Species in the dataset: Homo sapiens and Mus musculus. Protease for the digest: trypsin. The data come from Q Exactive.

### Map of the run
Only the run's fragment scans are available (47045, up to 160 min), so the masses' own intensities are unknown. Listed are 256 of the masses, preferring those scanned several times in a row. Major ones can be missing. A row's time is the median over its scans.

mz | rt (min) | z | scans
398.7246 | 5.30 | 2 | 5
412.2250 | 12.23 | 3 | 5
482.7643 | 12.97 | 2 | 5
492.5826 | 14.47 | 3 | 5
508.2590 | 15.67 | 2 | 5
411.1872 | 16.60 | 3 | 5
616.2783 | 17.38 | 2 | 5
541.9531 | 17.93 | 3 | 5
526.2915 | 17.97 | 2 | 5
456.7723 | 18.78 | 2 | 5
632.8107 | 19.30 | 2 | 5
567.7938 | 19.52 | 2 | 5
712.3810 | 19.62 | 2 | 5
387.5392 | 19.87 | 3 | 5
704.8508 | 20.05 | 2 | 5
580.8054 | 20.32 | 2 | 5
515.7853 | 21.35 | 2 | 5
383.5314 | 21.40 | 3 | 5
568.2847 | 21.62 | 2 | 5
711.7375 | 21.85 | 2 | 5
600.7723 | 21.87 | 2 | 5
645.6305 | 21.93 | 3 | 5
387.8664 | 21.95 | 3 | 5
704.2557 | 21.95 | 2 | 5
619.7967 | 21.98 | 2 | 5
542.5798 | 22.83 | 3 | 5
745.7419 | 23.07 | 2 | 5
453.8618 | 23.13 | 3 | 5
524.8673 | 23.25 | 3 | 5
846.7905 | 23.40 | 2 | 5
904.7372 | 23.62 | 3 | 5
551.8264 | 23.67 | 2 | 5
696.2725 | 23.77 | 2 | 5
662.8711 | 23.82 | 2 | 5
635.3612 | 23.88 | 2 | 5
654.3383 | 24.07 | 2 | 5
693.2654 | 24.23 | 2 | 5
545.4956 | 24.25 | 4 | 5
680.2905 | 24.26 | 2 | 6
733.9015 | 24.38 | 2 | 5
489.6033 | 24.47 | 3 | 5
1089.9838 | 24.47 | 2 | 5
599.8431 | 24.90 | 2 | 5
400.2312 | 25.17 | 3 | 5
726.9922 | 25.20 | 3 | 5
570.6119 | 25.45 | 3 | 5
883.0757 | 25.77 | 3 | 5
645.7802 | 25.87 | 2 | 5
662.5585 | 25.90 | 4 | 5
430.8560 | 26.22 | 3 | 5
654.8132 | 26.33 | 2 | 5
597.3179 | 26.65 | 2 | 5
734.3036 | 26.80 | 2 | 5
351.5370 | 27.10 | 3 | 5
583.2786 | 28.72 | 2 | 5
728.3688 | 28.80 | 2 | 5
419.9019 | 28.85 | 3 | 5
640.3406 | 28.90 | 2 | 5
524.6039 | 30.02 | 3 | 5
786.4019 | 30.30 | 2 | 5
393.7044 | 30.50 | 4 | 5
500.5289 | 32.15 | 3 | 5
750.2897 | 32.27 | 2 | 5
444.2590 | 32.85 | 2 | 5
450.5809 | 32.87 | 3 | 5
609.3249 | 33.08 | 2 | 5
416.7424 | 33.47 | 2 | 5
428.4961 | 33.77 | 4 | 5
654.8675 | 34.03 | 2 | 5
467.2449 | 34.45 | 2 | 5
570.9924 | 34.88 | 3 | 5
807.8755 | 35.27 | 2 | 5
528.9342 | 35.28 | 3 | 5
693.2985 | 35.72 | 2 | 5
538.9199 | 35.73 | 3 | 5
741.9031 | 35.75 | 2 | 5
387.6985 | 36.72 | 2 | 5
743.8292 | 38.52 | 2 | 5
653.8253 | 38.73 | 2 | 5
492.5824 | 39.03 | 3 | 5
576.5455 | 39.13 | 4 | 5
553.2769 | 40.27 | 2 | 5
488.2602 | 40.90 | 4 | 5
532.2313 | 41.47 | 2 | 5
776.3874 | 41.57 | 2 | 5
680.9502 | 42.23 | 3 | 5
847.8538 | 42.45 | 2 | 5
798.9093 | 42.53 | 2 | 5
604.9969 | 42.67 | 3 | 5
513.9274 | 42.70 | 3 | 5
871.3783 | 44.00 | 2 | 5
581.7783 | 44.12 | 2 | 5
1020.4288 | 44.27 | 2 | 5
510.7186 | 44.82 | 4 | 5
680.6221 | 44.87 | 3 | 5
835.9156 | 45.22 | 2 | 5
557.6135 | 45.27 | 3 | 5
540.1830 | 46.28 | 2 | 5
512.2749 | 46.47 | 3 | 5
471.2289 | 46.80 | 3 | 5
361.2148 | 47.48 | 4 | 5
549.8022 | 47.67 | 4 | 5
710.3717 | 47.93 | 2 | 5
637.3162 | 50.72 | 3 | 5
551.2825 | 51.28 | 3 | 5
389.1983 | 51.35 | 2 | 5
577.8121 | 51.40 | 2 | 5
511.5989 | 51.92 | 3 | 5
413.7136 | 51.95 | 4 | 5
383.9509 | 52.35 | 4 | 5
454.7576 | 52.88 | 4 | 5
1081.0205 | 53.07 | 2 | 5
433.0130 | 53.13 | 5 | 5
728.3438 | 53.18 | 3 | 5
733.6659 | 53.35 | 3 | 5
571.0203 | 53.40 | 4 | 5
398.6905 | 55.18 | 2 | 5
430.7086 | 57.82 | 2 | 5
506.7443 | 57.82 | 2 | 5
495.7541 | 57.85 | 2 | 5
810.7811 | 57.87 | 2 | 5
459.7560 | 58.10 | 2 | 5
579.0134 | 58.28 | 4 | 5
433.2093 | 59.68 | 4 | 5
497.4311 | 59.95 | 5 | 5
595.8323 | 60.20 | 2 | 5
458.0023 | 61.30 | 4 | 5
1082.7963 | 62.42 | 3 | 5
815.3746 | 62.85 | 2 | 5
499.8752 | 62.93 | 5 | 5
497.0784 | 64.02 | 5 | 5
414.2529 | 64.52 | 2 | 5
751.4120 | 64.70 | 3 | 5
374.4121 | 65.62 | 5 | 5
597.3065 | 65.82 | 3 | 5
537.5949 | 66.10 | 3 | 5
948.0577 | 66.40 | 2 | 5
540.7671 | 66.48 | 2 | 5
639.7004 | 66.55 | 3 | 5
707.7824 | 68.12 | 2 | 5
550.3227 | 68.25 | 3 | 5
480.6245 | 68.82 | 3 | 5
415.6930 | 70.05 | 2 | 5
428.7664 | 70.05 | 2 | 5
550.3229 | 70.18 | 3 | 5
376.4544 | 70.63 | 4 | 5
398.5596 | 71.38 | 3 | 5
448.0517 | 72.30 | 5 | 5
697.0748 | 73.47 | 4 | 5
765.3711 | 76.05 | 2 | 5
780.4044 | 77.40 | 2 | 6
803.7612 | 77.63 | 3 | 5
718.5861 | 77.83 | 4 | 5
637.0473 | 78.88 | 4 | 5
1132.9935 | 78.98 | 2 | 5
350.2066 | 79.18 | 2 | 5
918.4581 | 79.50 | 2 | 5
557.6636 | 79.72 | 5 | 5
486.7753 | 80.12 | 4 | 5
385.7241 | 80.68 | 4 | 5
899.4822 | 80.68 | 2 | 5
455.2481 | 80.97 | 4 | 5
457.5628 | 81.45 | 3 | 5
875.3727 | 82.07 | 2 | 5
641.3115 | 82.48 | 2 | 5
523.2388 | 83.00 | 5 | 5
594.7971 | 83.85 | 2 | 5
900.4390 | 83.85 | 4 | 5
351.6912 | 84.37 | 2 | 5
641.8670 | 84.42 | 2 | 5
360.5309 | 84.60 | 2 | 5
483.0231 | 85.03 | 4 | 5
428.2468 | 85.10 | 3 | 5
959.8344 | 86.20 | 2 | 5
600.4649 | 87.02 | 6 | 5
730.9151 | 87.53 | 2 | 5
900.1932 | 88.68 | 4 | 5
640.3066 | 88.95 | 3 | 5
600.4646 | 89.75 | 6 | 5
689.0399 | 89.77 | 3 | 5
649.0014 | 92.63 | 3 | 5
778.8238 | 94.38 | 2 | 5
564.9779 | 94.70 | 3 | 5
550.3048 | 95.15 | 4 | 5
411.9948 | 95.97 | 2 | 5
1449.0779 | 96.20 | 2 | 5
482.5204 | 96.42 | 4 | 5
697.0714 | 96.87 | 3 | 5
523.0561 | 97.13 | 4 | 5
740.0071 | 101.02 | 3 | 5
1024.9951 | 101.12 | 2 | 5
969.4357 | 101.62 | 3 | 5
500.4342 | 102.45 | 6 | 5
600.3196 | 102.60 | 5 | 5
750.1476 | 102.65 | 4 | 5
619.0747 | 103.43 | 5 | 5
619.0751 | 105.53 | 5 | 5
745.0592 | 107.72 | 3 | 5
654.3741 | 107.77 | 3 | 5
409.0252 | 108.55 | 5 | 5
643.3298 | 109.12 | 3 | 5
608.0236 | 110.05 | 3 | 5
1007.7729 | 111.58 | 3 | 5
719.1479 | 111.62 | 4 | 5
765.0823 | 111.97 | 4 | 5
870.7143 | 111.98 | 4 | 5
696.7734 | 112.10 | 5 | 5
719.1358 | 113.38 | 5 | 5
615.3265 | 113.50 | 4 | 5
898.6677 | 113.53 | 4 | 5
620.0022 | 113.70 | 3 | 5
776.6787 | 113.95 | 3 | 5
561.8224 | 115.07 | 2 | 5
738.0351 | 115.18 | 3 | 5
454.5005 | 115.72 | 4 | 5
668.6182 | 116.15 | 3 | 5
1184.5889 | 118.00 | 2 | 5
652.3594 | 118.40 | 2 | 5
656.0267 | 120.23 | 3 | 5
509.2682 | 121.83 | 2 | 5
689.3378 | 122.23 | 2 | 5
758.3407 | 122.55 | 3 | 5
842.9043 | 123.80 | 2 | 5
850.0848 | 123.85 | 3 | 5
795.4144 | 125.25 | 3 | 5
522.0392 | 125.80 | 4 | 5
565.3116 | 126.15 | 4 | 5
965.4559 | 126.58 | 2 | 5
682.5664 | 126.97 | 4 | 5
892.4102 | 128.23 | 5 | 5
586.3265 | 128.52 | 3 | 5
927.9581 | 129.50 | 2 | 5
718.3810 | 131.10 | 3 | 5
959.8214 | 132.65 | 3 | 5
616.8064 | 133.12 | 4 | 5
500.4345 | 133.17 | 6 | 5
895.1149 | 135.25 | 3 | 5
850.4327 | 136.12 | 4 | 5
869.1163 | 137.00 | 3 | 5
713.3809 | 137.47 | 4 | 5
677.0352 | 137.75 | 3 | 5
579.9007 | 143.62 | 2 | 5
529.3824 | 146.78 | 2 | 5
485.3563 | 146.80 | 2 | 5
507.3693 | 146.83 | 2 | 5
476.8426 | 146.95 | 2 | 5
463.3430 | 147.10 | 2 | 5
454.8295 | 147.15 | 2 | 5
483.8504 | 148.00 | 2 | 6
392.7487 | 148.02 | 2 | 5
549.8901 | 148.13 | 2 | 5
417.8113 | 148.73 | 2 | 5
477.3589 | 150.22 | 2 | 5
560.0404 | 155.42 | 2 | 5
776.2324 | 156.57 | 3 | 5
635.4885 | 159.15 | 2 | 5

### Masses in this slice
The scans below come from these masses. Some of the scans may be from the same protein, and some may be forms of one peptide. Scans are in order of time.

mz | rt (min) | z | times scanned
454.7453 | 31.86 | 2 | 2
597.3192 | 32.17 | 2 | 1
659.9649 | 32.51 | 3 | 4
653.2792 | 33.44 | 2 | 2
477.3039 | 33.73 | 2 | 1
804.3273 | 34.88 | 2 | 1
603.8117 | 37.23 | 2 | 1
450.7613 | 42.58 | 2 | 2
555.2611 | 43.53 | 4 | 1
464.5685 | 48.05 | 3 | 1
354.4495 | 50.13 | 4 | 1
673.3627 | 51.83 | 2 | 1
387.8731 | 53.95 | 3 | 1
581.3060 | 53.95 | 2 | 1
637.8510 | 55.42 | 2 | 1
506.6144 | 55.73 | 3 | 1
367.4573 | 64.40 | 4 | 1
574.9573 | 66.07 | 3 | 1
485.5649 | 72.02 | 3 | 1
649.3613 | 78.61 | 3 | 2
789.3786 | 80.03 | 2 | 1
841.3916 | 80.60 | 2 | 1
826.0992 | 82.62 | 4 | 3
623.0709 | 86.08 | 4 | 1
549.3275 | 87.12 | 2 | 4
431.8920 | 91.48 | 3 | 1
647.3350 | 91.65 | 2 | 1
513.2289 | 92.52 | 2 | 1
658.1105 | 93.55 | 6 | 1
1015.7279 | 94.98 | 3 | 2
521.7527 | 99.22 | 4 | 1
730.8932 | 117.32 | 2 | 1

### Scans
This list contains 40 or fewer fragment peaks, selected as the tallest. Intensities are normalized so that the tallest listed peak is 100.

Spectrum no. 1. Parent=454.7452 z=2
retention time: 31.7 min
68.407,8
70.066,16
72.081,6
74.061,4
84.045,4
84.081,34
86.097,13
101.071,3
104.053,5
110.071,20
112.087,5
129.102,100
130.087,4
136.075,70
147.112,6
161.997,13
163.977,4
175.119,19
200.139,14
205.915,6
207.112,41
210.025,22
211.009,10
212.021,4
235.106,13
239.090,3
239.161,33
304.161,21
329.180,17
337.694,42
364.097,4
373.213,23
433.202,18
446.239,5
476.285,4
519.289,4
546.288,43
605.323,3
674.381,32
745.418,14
Leading candidate: YAKLEER (0.99)
From: Zinc finger Ran-binding domain-containing protein 2 (ZRANB2, O95218)
Fragment ions: 84.045 -> immonium E-H2O | 84.081 -> immonium K-NH3 | 86.097 -> immonium L/I | 112.087 -> immonium R-NH3 | 136.075 -> immonium Y | 175.119 -> y1 | 200.139 -> int. AK | 207.112 -> a2 | 235.106 -> b2 | 304.161 -> y2 | 329.180 -> y5-NH3^2 | 337.694 -> y5^2 | 373.213 -> y6^2 | 433.202 -> y3 | 476.285 -> b4 | 546.288 -> y4 | 605.323 -> b5 | 674.381 -> y5 | 745.418 -> y6

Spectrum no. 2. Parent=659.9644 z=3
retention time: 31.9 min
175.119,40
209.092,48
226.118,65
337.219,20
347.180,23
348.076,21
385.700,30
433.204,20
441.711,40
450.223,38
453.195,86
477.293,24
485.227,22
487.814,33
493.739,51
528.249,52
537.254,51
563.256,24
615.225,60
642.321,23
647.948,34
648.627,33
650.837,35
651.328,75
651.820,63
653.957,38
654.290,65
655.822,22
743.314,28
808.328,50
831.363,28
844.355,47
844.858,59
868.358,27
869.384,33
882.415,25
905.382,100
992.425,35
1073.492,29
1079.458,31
Leading candidate: NKKFDHESSPGTDEDKSG (0.90)
From: Peptidyl-prolyl cis-trans isomerase G (PPIG, Q13427)
Fragment ions: 226.118 -> b2-NH3 | 385.700 -> b6^2 | 441.711 -> b7-NH3^2 | 450.223 -> b7^2 | 453.195 -> y9^2 | 485.227 -> b8-NH3^2 | 493.739 -> b8^2 | 528.249 -> b9-H2O^2 | 537.254 -> b9^2 | 615.225 -> int. PGTDED | 653.957 -> precursor-H2O^3 | 654.290 -> precursor-NH3^3 | 655.822 -> b12-H2O^2 | 808.328 -> y8 | 844.355 -> b15^2 | 844.858 -> b15^2 iso1 | 868.358 -> y16^2 | 882.415 -> b7-NH3 | 905.382 -> y9 | 992.425 -> y10 | 1073.492 -> b9 | 1079.458 -> y11

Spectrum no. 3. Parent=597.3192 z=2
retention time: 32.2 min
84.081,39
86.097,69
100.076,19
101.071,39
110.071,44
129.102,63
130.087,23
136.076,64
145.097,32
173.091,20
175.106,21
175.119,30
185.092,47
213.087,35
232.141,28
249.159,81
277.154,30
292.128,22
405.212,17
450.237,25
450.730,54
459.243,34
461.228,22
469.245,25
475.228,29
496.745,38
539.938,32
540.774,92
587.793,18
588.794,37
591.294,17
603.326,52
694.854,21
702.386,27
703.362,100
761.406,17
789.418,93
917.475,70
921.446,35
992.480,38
Leading candidate: IYQSVKNEGR (0.99)
From: Helicase-like transcription factor (HLTF, Q14527)
Fragment ions: 84.081 -> immonium K-NH3 | 86.097 -> immonium L/I | 101.071 -> immonium Q | 136.076 -> immonium Y | 175.119 -> y1 | 232.141 -> y2 | 249.159 -> a2 | 277.154 -> b2 | 292.128 -> int. YQ | 405.212 -> b3 | 450.237 -> y8-H2O^2 | 450.730 -> y8-NH3^2 | 459.243 -> y8^2 | 475.228 -> y4 | 540.774 -> y9^2 | 588.794 -> precursor-NH3^2 | 603.326 -> y5 | 702.386 -> y6 | 789.418 -> y7 | 917.475 -> y8

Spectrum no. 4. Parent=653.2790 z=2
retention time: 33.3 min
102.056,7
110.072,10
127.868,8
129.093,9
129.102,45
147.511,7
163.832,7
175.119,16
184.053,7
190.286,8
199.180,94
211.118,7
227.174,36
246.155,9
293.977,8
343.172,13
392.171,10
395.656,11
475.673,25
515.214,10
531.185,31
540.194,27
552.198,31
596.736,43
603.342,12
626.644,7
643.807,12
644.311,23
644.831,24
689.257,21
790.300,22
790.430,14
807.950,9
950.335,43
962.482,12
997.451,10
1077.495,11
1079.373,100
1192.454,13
Leading candidate: IIEC(+57.02)THC(+57.02)GC(+57.02)R (0.99)
From: Protein BUD31 homolog (BUD31, P41223)
Fragment ions: 102.056 -> immonium E | 110.072 -> immonium H | 175.119 -> y1 | 199.180 -> a2 | 227.174 -> b2 | 392.171 -> y3 | 395.656 -> y6^2 | 475.673 -> y7^2 | 531.185 -> y8-H2O^2 | 540.194 -> y8^2 | 552.198 -> y4 | 596.736 -> y9^2 | 689.257 -> y5 | 790.300 -> y6 | 950.335 -> y7 | 1079.373 -> y8 | 1192.454 -> y9

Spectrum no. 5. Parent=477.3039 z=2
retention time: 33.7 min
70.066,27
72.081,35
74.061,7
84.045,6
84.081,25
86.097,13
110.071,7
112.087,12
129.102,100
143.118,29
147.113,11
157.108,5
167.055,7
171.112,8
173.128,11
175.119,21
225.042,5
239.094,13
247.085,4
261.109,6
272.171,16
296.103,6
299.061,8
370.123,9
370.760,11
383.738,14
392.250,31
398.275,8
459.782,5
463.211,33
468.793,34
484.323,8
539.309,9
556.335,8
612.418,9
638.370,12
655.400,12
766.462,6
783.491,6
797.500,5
Leading candidate: GIKVQRPR (0.99)
From: Peptidyl-prolyl cis-trans isomerase G (PPIG, Q13427)
Fragment ions: 70.066 -> immonium P | 72.081 -> immonium V | 84.045 -> immonium Q-NH3 | 84.081 -> immonium K-NH3 | 86.097 -> immonium L/I | 112.087 -> immonium R-NH3 | 143.118 -> a2 | 157.108 -> y1-H2O | 171.112 -> b2 | 175.119 -> y1 | 272.171 -> y2 | 383.738 -> y6-NH3^2 | 392.250 -> y6^2 | 398.275 -> b4 | 468.793 -> precursor-NH3^2 | 539.309 -> y4-NH3 | 556.335 -> y4 | 638.370 -> y5-NH3 | 655.400 -> y5 | 766.462 -> y6-NH3 | 783.491 -> y6

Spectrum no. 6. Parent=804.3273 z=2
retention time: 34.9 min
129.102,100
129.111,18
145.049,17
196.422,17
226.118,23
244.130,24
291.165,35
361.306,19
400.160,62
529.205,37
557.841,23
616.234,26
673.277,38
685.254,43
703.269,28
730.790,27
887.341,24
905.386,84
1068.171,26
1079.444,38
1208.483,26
Compared with scan 2, this peptide measures about 370.23 Da lighter. Recurring here: that scan's y9 and y11. Moved by the same mass: scan 2's b9 to 703.269 (b6 here).
Leading candidate: FDHESSPGTDEDKSG (0.99)
From: Peptidyl-prolyl cis-trans isomerase G (PPIG, Q13427)
Fragment ions: 244.130 -> int. DK | 291.165 -> y3 | 400.160 -> b3 | 529.205 -> b4 | 616.234 -> b5 | 673.277 -> y13^2 | 685.254 -> b6-H2O | 703.269 -> b6 | 730.790 -> y14^2 | 905.386 -> y9 | 1079.444 -> y11 | 1208.483 -> y12

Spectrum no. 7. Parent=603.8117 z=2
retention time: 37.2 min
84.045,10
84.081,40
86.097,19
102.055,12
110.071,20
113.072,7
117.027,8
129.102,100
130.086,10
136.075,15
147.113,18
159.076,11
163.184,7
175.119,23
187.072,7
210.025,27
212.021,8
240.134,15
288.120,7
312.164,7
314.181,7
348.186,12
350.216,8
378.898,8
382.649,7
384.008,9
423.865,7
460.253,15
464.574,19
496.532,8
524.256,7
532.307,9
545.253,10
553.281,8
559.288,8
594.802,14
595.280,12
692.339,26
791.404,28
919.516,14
Leading candidate: TGEKVC(+57.02)ALGGSK (0.99)
From: WD repeat-containing protein 1 (WDR1, O75083)
Fragment ions: 84.045 -> immonium E-H2O | 84.081 -> immonium K-NH3 | 86.097 -> immonium L/I | 102.055 -> immonium E | 129.102 -> y1-H2O | 130.086 -> y1-NH3 | 147.113 -> y1 | 159.076 -> b2 | 288.120 -> b3 | 348.186 -> y4 | 460.253 -> y9^2 | 532.307 -> y6 | 553.281 -> y11^2 | 594.802 -> precursor-H2O^2 | 692.339 -> y7 | 791.404 -> y8

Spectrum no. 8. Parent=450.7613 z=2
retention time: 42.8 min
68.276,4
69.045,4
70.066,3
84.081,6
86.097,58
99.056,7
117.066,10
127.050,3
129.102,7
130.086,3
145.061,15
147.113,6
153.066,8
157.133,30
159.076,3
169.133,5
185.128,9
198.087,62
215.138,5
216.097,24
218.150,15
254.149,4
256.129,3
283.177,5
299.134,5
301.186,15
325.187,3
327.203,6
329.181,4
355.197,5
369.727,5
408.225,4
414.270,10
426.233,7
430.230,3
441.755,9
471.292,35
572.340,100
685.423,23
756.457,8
Leading candidate: GSAITGPVAK (0.99)
From: Large ribosomal subunit protein uL14 (RPL23, P62829)
Fragment ions: 70.066 -> immonium P | 84.081 -> immonium K-NH3 | 86.097 -> immonium L/I | 117.066 -> a2 | 127.050 -> b2-H2O | 129.102 -> y1-H2O | 130.086 -> y1-NH3 | 145.061 -> b2 | 147.113 -> y1 | 157.133 -> int. AI-CO | 159.076 -> int. SA | 185.128 -> int. AI | 198.087 -> b3-H2O | 215.138 -> int. IT | 216.097 -> b3 | 218.150 -> y2 | 254.149 -> int. GPV | 256.129 -> int. TGP | 301.186 -> a4 | 325.187 -> int. GPVA | 329.181 -> b4 | 355.197 -> int. TGPV | 369.727 -> y8-H2O^2 | 414.270 -> y4 | 430.230 -> b5 | 441.755 -> precursor-H2O^2 | 471.292 -> y5 | 572.340 -> y6 | 685.423 -> y7 | 756.457 -> y8

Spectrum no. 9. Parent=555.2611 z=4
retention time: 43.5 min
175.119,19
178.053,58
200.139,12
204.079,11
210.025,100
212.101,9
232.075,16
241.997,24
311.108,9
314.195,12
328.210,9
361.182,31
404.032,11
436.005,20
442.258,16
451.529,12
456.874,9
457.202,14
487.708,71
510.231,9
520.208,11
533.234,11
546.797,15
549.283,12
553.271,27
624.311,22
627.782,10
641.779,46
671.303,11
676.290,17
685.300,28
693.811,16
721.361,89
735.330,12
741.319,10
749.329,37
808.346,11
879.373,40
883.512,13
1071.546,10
Leading candidate: EREREC(+57.02)NPPNSQPASYQR (0.90)
From: Peptidyl-prolyl cis-trans isomerase G (PPIG, Q13427)
Fragment ions: 175.119 -> y1 | 212.101 -> int. NP | 361.182 -> y6^2 | 457.202 -> b11^3 | 487.708 -> b7^2 | 553.271 -> y4 | 624.311 -> y5 | 641.779 -> b10^2 | 671.303 -> y12-NH3^2 | 676.290 -> b11-H2O^2 | 685.300 -> b11^2 | 721.361 -> y6 | 749.329 -> b12^2

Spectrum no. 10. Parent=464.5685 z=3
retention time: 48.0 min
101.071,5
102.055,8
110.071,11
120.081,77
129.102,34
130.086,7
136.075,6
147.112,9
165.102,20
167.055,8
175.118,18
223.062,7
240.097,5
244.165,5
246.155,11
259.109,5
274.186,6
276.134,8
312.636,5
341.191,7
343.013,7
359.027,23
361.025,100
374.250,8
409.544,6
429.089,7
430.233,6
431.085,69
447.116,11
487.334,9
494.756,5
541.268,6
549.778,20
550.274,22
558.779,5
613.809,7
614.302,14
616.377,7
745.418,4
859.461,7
Leading candidate: FQQENEELKAR (0.99)
From: Microtubule-associated tumor suppressor 1 (MTUS1, Q9ULD2)
Fragment ions: 101.071 -> immonium Q | 102.055 -> immonium E | 120.081 -> immonium F | 175.118 -> y1 | 246.155 -> y2 | 259.109 -> b2-NH3 | 276.134 -> b2 | 374.250 -> y3 | 430.233 -> y7^2 | 487.334 -> y4 | 494.756 -> y8^2 | 549.778 -> y9-H2O^2 | 550.274 -> y9-NH3^2 | 558.779 -> y9^2 | 613.809 -> y10-H2O^2 | 614.302 -> y10-NH3^2 | 616.377 -> y5 | 745.418 -> y6 | 859.461 -> y7

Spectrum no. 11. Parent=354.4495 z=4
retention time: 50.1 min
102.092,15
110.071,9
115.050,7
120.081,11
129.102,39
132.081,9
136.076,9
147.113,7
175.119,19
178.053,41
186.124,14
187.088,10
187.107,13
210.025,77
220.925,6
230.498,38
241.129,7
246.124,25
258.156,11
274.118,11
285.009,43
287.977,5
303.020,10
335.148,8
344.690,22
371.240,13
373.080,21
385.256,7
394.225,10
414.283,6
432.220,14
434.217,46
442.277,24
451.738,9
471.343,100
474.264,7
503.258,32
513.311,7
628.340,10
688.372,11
Leading candidate: TRLAADVGKAGAER (0.99)
From: ADP/ATP translocase 2 (SLC25A5, P05141)
Fragment ions: 175.119 -> y1 | 186.124 -> b3^2 | 241.129 -> b2-NH3 | 258.156 -> b2 | 344.690 -> y7^2 | 371.240 -> b3 | 394.225 -> y8^2 | 414.283 -> a4 | 432.220 -> y4 | 442.277 -> b4 | 451.738 -> y9^2 | 503.258 -> y5 | 513.311 -> b5 | 628.340 -> b6 | 688.372 -> y7

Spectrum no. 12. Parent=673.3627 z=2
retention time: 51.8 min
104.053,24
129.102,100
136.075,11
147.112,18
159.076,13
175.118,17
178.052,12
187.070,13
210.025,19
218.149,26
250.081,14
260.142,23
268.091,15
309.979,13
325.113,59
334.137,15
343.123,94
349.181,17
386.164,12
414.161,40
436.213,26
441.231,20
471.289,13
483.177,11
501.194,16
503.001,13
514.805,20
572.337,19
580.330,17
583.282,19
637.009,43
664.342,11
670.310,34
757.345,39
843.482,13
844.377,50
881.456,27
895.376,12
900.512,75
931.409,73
Compared with scan 8, this peptide measures about 445.20 Da heavier. Recurring here: scan 8's y1, y2, y5 and y6.
Leading candidate: GEMKGSAITGPVAK (0.99)
From: Large ribosomal subunit protein uL14 (RPL23, P62829)
Fragment ions: 104.053 -> immonium M | 129.102 -> y1-H2O | 147.112 -> y1 | 159.076 -> a2 | 187.070 -> b2 | 218.149 -> y2 | 471.289 -> y5 | 514.805 -> y11^2 | 572.337 -> y6 | 580.330 -> y12^2 | 664.342 -> precursor-H2O^2 | 757.345 -> b8-NH3 | 843.482 -> y9 | 900.512 -> y10

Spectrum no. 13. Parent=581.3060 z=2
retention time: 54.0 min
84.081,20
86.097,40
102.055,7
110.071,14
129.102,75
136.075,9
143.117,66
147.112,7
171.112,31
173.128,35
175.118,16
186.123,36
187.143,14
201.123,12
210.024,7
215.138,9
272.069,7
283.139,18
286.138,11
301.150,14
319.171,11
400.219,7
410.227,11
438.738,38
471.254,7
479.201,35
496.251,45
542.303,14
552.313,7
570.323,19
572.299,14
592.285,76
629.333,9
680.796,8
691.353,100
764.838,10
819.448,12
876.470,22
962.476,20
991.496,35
Leading candidate: GLDGKVIC(+57.02)GSR (0.99)
From: Serine/arginine-rich splicing factor 7 (SRSF7, Q16629)
Fragment ions: 84.081 -> immonium K-NH3 | 86.097 -> immonium L/I | 143.117 -> a2 | 171.112 -> b2 | 175.118 -> y1 | 186.123 -> int. GK | 286.138 -> b3 | 301.150 -> int. DGK | 319.171 -> y3 | 400.219 -> int. DGKV | 410.227 -> y7^2 | 438.738 -> y8^2 | 471.254 -> b5 | 479.201 -> y4 | 496.251 -> y9^2 | 552.313 -> b6-H2O | 570.323 -> b6 | 572.299 -> precursor-H2O^2 | 592.285 -> y5 | 691.353 -> y6 | 819.448 -> y7 | 876.470 -> y8 | 991.496 -> y9

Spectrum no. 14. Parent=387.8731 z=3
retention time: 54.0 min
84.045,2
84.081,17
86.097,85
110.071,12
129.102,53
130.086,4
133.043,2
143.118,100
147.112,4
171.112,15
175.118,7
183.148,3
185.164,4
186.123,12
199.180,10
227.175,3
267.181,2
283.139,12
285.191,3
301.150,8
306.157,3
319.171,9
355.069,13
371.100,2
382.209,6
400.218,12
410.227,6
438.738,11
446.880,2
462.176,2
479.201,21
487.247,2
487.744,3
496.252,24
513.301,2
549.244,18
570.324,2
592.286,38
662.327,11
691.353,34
Same neutral mass as scan 13, in a different charge state and at about the same time. Recurring here: that scan's y1, y3, y4, y5, y6, y7^2, y8^2 and y9^2.
Leading candidate: GLDGKVIC(+57.02)GSR (0.99)
From: Serine/arginine-rich splicing factor 7 (SRSF7, Q16629)
Fragment ions: 84.081 -> immonium K-NH3 | 86.097 -> immonium L/I | 133.043 -> immonium C(cam) | 143.118 -> a2 | 171.112 -> b2 | 175.118 -> y1 | 186.123 -> int. GK | 285.191 -> int. GKV | 301.150 -> int. DGK | 319.171 -> y3 | 400.218 -> int. DGKV | 410.227 -> y7^2 | 438.738 -> y8^2 | 462.176 -> y4-NH3 | 479.201 -> y4 | 487.247 -> y9-H2O^2 | 487.744 -> y9-NH3^2 | 496.252 -> y9^2 | 570.324 -> b6 | 592.286 -> y5 | 691.353 -> y6

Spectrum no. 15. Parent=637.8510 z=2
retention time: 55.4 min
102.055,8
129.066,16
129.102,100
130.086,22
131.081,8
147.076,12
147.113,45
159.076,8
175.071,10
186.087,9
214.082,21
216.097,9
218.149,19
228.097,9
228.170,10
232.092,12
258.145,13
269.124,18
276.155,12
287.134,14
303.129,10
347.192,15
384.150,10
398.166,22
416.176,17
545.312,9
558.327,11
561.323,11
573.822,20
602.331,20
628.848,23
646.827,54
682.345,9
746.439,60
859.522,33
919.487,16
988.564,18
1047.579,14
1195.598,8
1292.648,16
Leading candidate: AGGTEIGKTLAEK (0.99)
From: Zinc finger Ran-binding domain-containing protein 2 (ZRANB2, O95218)
Fragment ions: 102.055 -> immonium E | 129.066 -> b2 | 129.102 -> y1-H2O | 130.086 -> y1-NH3 | 131.081 -> int. GT-CO | 147.113 -> y1 | 159.076 -> int. GT | 186.087 -> b3 | 216.097 -> int. GGT | 258.145 -> y2-H2O | 269.124 -> b4-H2O | 276.155 -> y2 | 287.134 -> b4 | 347.192 -> y3 | 398.166 -> b5-H2O | 416.176 -> b5 | 545.312 -> y10^2 | 561.323 -> y5 | 573.822 -> y11^2 | 602.331 -> y12^2 | 628.848 -> precursor-H2O^2 | 746.439 -> y7 | 859.522 -> y8 | 988.564 -> y9
Further peaks fit a co-eluting peptide: SSGAASSAPGGGDGAEYKTLK/3 at m/z 637.64, with 175.071 -> b2 | 232.092 -> b3 | 303.129 -> b4 | 1195.598 -> y12 | 1292.648 -> y13

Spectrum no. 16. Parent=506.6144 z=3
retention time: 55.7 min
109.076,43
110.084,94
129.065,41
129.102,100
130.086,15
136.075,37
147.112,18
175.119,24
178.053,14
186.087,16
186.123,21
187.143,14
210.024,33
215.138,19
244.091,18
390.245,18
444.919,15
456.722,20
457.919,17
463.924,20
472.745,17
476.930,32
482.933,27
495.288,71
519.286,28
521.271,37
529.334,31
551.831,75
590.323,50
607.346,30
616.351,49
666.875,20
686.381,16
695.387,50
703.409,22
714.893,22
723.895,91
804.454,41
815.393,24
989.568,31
Against scan 15, this peptide measures about 243.13 Da heavier. The peaks in common include scan 15's b2 and b3. Shifted by that mass: scan 15's y1 to 390.245 (y3 here), y2 to 519.286 (y4 here), y3 to 590.323 (y5 here), y5 to 804.454 (y7 here), y7 to 989.568 (y9 here).
Leading candidate: AGGTEIGKTLAEKSR (0.99)
From: Zinc finger Ran-binding domain-containing protein 2 (ZRANB2, O95218)
Fragment ions: 129.065 -> b2 | 175.119 -> y1 | 186.087 -> b3 | 186.123 -> int. GK | 187.143 -> int. TL-CO | 215.138 -> int. TL | 390.245 -> y3 | 444.919 -> y12^3 | 463.924 -> y13^3 | 482.933 -> y14^3 | 495.288 -> y9^2 | 519.286 -> y4 | 551.831 -> y10^2 | 590.323 -> y5 | 607.346 -> y11-H2O^2 | 616.351 -> y11^2 | 666.875 -> y12^2 | 686.381 -> y6-NH3 | 695.387 -> y13^2 | 703.409 -> y6 | 714.893 -> y14-H2O^2 | 723.895 -> y14^2 | 804.454 -> y7 | 989.568 -> y9

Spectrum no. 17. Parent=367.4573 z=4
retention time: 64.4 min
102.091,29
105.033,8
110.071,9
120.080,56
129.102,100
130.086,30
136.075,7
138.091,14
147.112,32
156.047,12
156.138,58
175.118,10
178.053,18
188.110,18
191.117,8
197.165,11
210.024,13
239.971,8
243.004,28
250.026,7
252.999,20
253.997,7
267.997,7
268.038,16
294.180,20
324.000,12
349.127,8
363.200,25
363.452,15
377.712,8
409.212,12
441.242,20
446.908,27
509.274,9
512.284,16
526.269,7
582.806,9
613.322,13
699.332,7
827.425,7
Leading candidate: KIARDEGGKAFFK (0.99)
From: ADP/ATP translocase 2 (SLC25A5, P05141)
Fragment ions: 120.080 -> immonium F | 129.102 -> y1-H2O | 130.086 -> y1-NH3 | 147.112 -> y1 | 294.180 -> y2 | 363.200 -> precursor-NH3^4 | 363.452 -> precursor-NH3^4 iso1 | 377.712 -> y7^2 | 409.212 -> y11^3 | 441.242 -> y3 | 446.908 -> y12^3 | 512.284 -> y4 | 613.322 -> y11^2 | 827.425 -> b8

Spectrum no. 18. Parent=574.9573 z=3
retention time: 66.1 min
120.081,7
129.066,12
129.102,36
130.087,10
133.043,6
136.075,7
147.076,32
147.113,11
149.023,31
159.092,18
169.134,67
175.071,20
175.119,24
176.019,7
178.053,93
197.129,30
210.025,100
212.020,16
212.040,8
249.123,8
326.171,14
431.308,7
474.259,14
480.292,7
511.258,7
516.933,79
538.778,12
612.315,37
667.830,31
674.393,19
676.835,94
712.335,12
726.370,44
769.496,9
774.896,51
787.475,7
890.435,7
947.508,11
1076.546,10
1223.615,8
Leading candidate: SSPVEFEC(+57.02)INEKKR (0.90)
From: Copine-3 (CPNE3, O75131)
Fragment ions: 120.081 -> immonium F | 133.043 -> immonium C(cam) | 147.076 -> a2 | 169.134 -> int. PV-CO | 175.071 -> b2 | 175.119 -> y1 | 197.129 -> int. PV | 326.171 -> int. PVE | 431.308 -> y3 | 474.259 -> y7^2 | 516.933 -> y12^3 | 538.778 -> y8^2 | 612.315 -> y9^2 | 667.830 -> y10-H2O^2 | 674.393 -> y5 | 676.835 -> y10^2 | 726.370 -> y11^2 | 774.896 -> y12^2 | 787.475 -> y6 | 947.508 -> y7 | 1076.546 -> y8 | 1223.615 -> y9

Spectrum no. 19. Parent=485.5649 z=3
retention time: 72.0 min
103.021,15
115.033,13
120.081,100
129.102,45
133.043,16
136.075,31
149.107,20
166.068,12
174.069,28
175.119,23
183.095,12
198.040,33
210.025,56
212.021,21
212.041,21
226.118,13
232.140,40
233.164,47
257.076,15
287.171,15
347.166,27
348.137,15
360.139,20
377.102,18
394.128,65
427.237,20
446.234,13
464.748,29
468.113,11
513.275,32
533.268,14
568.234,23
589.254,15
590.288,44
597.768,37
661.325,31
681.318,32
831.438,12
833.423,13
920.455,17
Leading candidate: FLC(+57.02)NSSQEWKR (0.90)
From: Phosphatidylglycerophosphatase and protein-tyrosine phosphatase 1 (PTPMT1, Q8WUK0)
Fragment ions: 120.081 -> immonium F | 133.043 -> immonium C(cam) | 175.119 -> y1 | 233.164 -> a2 | 589.254 -> y9-NH3^2 | 597.768 -> y9^2 | 833.423 -> y6 | 920.455 -> y7
Further peaks fit a co-eluting peptide: VSDHEILAGSVDGR/3 at m/z 485.58, with 232.140 -> y2 | 347.166 -> y3 | 446.234 -> y4 | 533.268 -> y5 | 568.234 -> b5 | 590.288 -> y6 | 661.325 -> y7 | 681.318 -> b6

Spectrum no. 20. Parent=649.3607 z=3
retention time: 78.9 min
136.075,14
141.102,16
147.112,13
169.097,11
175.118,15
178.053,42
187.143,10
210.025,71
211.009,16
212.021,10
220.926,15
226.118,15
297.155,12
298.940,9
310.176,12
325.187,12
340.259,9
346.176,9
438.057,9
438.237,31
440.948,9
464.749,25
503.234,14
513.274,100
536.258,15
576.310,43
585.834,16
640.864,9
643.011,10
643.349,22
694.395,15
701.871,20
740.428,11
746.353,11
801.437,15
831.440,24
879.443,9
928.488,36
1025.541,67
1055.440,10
Leading candidate: unidentified

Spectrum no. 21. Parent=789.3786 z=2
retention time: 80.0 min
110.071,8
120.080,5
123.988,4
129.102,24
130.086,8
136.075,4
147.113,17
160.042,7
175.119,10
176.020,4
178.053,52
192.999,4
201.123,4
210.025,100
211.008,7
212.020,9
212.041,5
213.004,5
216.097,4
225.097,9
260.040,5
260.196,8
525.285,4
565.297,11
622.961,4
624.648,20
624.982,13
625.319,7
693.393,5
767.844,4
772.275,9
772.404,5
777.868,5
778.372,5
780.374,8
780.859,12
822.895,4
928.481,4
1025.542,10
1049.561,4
Leading candidate: (-17.03)-QSSQDNELKSSMLK (0.90)
From: Peptidyl-prolyl cis-trans isomerase G (PPIG, Q13427)
Fragment ions: 129.102 -> y1-H2O | 130.086 -> y1-NH3 | 147.113 -> y1 | 260.196 -> y2 | 525.285 -> y9^2 | 565.297 -> y5 | 693.393 -> y6 | 772.275 -> b7 | 780.374 -> precursor-H2O^2 | 780.859 -> precursor-NH3^2 | 1049.561 -> y9

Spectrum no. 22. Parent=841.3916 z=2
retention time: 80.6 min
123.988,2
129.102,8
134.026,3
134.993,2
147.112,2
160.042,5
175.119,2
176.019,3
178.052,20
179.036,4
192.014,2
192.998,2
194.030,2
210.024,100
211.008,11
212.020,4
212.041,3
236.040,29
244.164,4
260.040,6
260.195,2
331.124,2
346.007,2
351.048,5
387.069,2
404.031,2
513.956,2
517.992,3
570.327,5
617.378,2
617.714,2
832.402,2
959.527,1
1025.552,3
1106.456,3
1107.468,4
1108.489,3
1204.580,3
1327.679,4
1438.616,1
Leading candidate: DTNFGTNC(+57.02)IC(+57.02)RVPK (0.90)
From: Protein BUD31 homolog (BUD31, P41223)
Fragment ions: 129.102 -> y1-H2O | 147.112 -> y1 | 244.164 -> y2 | 331.124 -> b3 | 1204.580 -> y10 | 1438.616 -> b12

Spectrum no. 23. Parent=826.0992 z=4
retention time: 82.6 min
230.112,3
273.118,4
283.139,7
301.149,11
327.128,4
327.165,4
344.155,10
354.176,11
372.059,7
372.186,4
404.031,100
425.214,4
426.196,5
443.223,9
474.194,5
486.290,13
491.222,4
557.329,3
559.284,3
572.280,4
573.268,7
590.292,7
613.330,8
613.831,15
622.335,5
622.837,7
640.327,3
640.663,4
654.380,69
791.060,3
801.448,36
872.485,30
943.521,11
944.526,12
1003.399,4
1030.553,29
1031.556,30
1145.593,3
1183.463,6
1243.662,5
Leading candidate: KKDKDDDGGEDDDANC(+57.02)NLIC(+57.02)GDEYGPETR (0.60)
From: ATP-dependent RNA helicase A (DHX9, Q08211), if the peptide is right
Fragment ions: 426.196 -> y7^2 | 559.284 -> y5 | 1003.399 -> b18^2 | 1183.463 -> y10

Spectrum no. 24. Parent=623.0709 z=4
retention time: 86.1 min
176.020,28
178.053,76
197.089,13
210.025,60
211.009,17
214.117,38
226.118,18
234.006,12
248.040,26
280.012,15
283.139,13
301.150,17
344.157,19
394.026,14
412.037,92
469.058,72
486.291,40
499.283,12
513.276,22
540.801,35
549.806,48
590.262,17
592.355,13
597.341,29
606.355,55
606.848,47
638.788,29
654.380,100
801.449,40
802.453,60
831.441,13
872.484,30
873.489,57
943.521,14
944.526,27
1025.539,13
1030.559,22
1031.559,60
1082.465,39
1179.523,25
Leading candidate: no reliable match

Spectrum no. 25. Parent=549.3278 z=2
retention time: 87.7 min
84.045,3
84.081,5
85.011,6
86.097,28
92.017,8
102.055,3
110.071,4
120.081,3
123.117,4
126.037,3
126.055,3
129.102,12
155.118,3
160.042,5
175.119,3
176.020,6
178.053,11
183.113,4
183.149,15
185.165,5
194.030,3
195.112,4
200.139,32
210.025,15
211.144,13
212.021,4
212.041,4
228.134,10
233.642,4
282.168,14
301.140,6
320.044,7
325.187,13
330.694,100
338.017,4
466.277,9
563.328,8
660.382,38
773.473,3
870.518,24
Leading candidate: QVPVKKDQR (0.35)
From: Tenascin-N (Tnn, Q80Z71, Mus musculus), if the peptide is right
Fragment ions: 84.045 -> immonium Q-NH3 | 84.081 -> immonium K-NH3 | 175.119 -> y1 | 200.139 -> a2 | 228.134 -> b2 | 325.187 -> b3 | 870.518 -> y7

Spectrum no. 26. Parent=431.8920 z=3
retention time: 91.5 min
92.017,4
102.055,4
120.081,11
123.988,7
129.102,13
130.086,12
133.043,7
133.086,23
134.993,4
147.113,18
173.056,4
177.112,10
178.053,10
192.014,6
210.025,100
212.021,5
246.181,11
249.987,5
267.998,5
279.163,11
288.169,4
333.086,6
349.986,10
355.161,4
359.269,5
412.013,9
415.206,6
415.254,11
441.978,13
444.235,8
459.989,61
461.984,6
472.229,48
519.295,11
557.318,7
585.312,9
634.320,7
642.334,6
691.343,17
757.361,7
Leading candidate: EFRGLGDC(+57.02)LVK (0.99)
From: ADP/ATP translocase 2 (SLC25A5, P05141) (or a close relative)
Fragment ions: 102.055 -> a1 | 120.081 -> immonium F | 129.102 -> y1-H2O | 130.086 -> y1-NH3 | 133.043 -> immonium C(cam) | 147.113 -> y1 | 246.181 -> y2 | 333.086 -> int. GDC(+57.02) | 415.206 -> b3-H2O | 472.229 -> b4-H2O | 519.295 -> y4 | 585.312 -> b5-H2O | 634.320 -> y5 | 642.334 -> b6-H2O | 691.343 -> y6 | 757.361 -> b7-H2O

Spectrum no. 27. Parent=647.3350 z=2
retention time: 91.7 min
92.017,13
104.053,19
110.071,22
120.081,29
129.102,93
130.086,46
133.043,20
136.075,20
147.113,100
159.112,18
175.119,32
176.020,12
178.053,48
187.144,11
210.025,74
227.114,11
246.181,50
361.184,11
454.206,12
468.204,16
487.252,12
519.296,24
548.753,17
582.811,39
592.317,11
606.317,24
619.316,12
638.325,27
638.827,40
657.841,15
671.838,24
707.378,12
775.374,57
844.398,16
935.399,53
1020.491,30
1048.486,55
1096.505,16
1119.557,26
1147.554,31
Same neutral mass as scan 26, at another charge and at about the same time. The peaks in common include scan 26's y1, y2 and y4.
Leading candidate: EFRGLGDC(+57.02)LVK (0.99)
From: ADP/ATP translocase 2 (SLC25A5, P05141) (or a close relative)
Fragment ions: 120.081 -> immonium F | 129.102 -> y1-H2O | 130.086 -> y1-NH3 | 133.043 -> immonium C(cam) | 147.113 -> y1 | 246.181 -> y2 | 468.204 -> b8^2 | 519.296 -> y4 | 582.811 -> y10^2 | 638.325 -> precursor-H2O^2 | 638.827 -> precursor-H2O^2 iso1 | 775.374 -> b7 | 935.399 -> b8 | 1020.491 -> a9 | 1048.486 -> b9 | 1119.557 -> a10 | 1147.554 -> b10

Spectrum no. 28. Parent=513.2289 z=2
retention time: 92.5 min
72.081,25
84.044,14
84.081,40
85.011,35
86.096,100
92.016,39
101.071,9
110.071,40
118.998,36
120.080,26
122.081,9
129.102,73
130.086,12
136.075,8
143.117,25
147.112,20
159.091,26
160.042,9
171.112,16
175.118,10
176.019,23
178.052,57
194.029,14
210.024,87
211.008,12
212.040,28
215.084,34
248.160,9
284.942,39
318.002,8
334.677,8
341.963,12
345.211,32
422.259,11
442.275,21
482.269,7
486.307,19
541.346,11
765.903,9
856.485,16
Leading candidate: C(+39.99)VDWHPTK (0.70)
From: pre-mRNA 3' end processing protein WDR33 (WDR33, Q9C0J8), if the peptide is right
Fragment ions: 72.081 -> immonium V | 84.081 -> immonium K-NH3 | 110.071 -> immonium H | 129.102 -> y1-H2O | 130.086 -> y1-NH3 | 147.112 -> y1 | 159.091 -> immonium W | 215.084 -> a2 | 248.160 -> y2 | 334.677 -> y5^2 | 345.211 -> y3 | 482.269 -> y4

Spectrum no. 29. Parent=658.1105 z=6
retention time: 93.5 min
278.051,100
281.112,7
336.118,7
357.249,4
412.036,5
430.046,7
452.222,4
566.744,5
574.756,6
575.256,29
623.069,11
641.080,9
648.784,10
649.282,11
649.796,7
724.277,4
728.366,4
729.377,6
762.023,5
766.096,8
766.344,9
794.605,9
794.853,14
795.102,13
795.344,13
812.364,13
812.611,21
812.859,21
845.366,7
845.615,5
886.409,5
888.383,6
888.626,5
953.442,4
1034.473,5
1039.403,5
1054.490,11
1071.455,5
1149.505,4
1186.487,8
Leading candidate: no peptide assigned

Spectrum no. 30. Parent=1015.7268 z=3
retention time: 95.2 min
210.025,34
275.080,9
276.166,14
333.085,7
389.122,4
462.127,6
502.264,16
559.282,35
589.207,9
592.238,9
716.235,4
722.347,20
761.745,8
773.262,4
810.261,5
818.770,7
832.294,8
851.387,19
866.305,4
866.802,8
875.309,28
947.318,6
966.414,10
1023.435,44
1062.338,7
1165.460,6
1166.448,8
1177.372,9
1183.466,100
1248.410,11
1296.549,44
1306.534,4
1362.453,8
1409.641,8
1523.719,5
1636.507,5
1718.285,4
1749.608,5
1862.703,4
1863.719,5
Leading candidate: DKDDDGGEDDDANC(+57.02)NLIC(+57.02)GDEYGPETR (0.99)
From: ATP-dependent RNA helicase A (DHX9, Q08211)
Fragment ions: 275.080 -> int. NC(+57.02) | 276.166 -> y2 | 333.085 -> int. C(+57.02)GD | 389.122 -> int. NC(+57.02)N | 462.127 -> int. C(+57.02)GDE | 502.264 -> y4 | 559.282 -> y5 | 589.207 -> b5 | 592.238 -> y10^2 | 722.347 -> y6 | 761.745 -> b14^2 | 810.261 -> b15-NH3^2 | 818.770 -> b15^2 | 832.294 -> b8 | 851.387 -> y7 | 866.305 -> b16-H2O^2 | 866.802 -> b16-NH3^2 | 875.309 -> b16^2 | 947.318 -> b9 | 966.414 -> y8 | 1023.435 -> y9 | 1062.338 -> b10 | 1165.460 -> y10-H2O | 1166.448 -> y10-NH3 | 1177.372 -> b11 | 1183.466 -> y10 | 1248.410 -> b12 | 1296.549 -> y11 | 1362.453 -> b13 | 1409.641 -> y12 | 1749.608 -> b16 | 1862.703 -> b17 | 1863.719 -> b17 iso1

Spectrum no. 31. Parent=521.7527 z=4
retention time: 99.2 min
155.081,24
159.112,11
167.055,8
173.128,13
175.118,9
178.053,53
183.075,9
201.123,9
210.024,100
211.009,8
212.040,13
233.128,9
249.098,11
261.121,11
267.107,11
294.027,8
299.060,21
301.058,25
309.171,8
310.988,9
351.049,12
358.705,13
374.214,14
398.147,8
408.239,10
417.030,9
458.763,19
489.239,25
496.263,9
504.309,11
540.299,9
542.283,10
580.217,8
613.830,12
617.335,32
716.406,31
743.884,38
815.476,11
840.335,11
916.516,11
Leading candidate: EAMEHPYFYTVVKDQAR (0.99)
From: Casein kinase II subunit alpha (CSNK2A1, P68400) (or a close relative)
Fragment ions: 173.128 -> int. TV-CO | 175.118 -> y1 | 183.075 -> b2-H2O | 201.123 -> int. TV | 233.128 -> int. PY-CO | 249.098 -> int. EH-H2O | 261.121 -> int. PY | 267.107 -> int. EH | 309.171 -> y5^2 | 358.705 -> y6^2 | 374.214 -> y3 | 398.147 -> int. MEH | 408.239 -> y7^2 | 458.763 -> y8^2 | 489.239 -> y4 | 496.263 -> y12^3 | 540.299 -> y9^2 | 580.217 -> b5-H2O | 613.830 -> y10^2 | 617.335 -> y5 | 716.406 -> y6 | 743.884 -> y12^2 | 815.476 -> y7 | 840.335 -> b7-H2O | 916.516 -> y8

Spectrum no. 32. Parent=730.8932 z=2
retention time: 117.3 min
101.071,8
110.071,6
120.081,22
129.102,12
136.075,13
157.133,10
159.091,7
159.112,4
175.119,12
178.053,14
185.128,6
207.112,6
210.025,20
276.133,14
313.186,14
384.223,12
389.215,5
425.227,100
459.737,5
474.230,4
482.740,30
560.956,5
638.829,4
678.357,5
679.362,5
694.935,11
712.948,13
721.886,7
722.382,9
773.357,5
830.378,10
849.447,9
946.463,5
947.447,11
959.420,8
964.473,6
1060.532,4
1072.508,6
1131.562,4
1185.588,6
Leading candidate: (+42.01)-AKAALDAAAKEMTK (0.40); else AK(+42.01)AALDAAAKEMTK (0.10)
The doubt is over which residue is modified.
From: SWI/SNF-related matrix-associated actin-dependent regulator of chromatin subfamily A-like protein 1 (Smarcal1, Q8BJL0, Mus musculus), if the peptide is right
Fragment ions for the first candidate: 129.102 -> y1-H2O | 157.133 -> int. AL-CO | 185.128 -> int. AL | 313.186 -> b3 | 384.223 -> b4 | 425.227 -> y8^2 | 474.230 -> y9-NH3^2 | 482.740 -> y9^2 | 721.886 -> precursor-H2O^2 | 722.382 -> precursor-NH3^2 | 849.447 -> y8 | 946.463 -> y9-H2O | 947.447 -> y9-NH3 | 964.473 -> y9 | 1060.532 -> y10-NH3 | 1131.562 -> y11-NH3

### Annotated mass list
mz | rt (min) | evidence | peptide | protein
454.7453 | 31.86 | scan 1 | YAKLEER | ZRANB2
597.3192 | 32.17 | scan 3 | IYQSVKNEGR | HLTF
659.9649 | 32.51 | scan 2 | NKKFDHESSPGTDEDKSG | PPIG
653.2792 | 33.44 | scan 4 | IIEC(+57.02)THC(+57.02)GC(+57.02)R | BUD31
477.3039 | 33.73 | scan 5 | GIKVQRPR | PPIG
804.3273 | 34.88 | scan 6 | FDHESSPGTDEDKSG | PPIG
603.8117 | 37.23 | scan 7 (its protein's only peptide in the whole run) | TGEKVC(+57.02)ALGGSK | WDR1 (rests on one peptide)
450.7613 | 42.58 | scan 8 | GSAITGPVAK | RPL23
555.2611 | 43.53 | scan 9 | EREREC(+57.02)NPPNSQPASYQR | PPIG
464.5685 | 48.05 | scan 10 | FQQENEELKAR | MTUS1
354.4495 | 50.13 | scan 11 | TRLAADVGKAGAER | SLC25A5
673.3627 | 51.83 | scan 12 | GEMKGSAITGPVAK | RPL23
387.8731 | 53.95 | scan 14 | GLDGKVIC(+57.02)GSR | SRSF7
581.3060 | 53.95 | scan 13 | GLDGKVIC(+57.02)GSR | SRSF7
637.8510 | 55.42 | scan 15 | AGGTEIGKTLAEK | ZRANB2
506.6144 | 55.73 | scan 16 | AGGTEIGKTLAEKSR | ZRANB2
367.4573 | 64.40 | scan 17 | KIARDEGGKAFFK | SLC25A5
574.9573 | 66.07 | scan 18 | SSPVEFEC(+57.02)INEKKR | CPNE3
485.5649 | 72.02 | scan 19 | FLC(+57.02)NSSQEWKR | PTPMT1
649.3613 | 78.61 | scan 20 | no label | -
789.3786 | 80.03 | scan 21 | (-17.03)-QSSQDNELKSSMLK | PPIG
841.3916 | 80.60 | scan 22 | DTNFGTNC(+57.02)IC(+57.02)RVPK | BUD31
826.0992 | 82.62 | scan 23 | KKDKDDDGGEDDDANC(+57.02)NLIC(+57.02)GDEYGPETR (uncertain) | DHX9, if the peptide is right
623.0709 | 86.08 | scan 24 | no label | -
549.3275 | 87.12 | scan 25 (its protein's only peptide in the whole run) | QVPVKKDQR (only a guess) | Tnn, if the peptide is right (rests on one peptide)
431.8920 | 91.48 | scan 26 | EFRGLGDC(+57.02)LVK | SLC25A5 (or a close relative)
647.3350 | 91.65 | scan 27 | EFRGLGDC(+57.02)LVK | SLC25A5 (or a close relative)
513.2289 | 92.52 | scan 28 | C(+39.99)VDWHPTK (uncertain) | WDR33, if the peptide is right
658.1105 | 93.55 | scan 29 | no label | -
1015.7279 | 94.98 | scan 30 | DKDDDGGEDDDANC(+57.02)NLIC(+57.02)GDEYGPETR | DHX9
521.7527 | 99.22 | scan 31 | EAMEHPYFYTVVKDQAR | CSNK2A1 (or a close relative)
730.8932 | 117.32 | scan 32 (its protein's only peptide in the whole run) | (+42.01)-AKAALDAAAKEMTK (only a guess) | Smarcal1, if the peptide is right (rests on one peptide)

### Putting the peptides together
- Scans 1, 15 and 16: 3 peptides of Zinc finger Ran-binding domain-containing protein 2 (ZRANB2, O95218). These scans cover residues 47-61 and 93-99 of its 330 residues.
- Scans 2, 5, 6, 9 and 21: 5 peptides of Peptidyl-prolyl cis-trans isomerase G (PPIG, Q13427). These scans cover residues 2-9, 305-322, 694-707 and 737-754 of its 754 residues.
- Scans 4 and 22: 2 peptides of Protein BUD31 homolog (BUD31, P41223). These scans cover residues 110-123 and 131-140 of its 144 residues.
- Scans 8 and 12: 2 peptides of Large ribosomal subunit protein uL14 (RPL23, P62829). These scans cover residues 110-123 of its 140 residues.
- Scans 11, 17, 26 and 27: 3 peptides of ADP/ATP translocase 2 (SLC25A5, P05141). These scans cover residues 139-163 and 260-272 of its 298 residues. 1 of the peptides could also come from a close relative.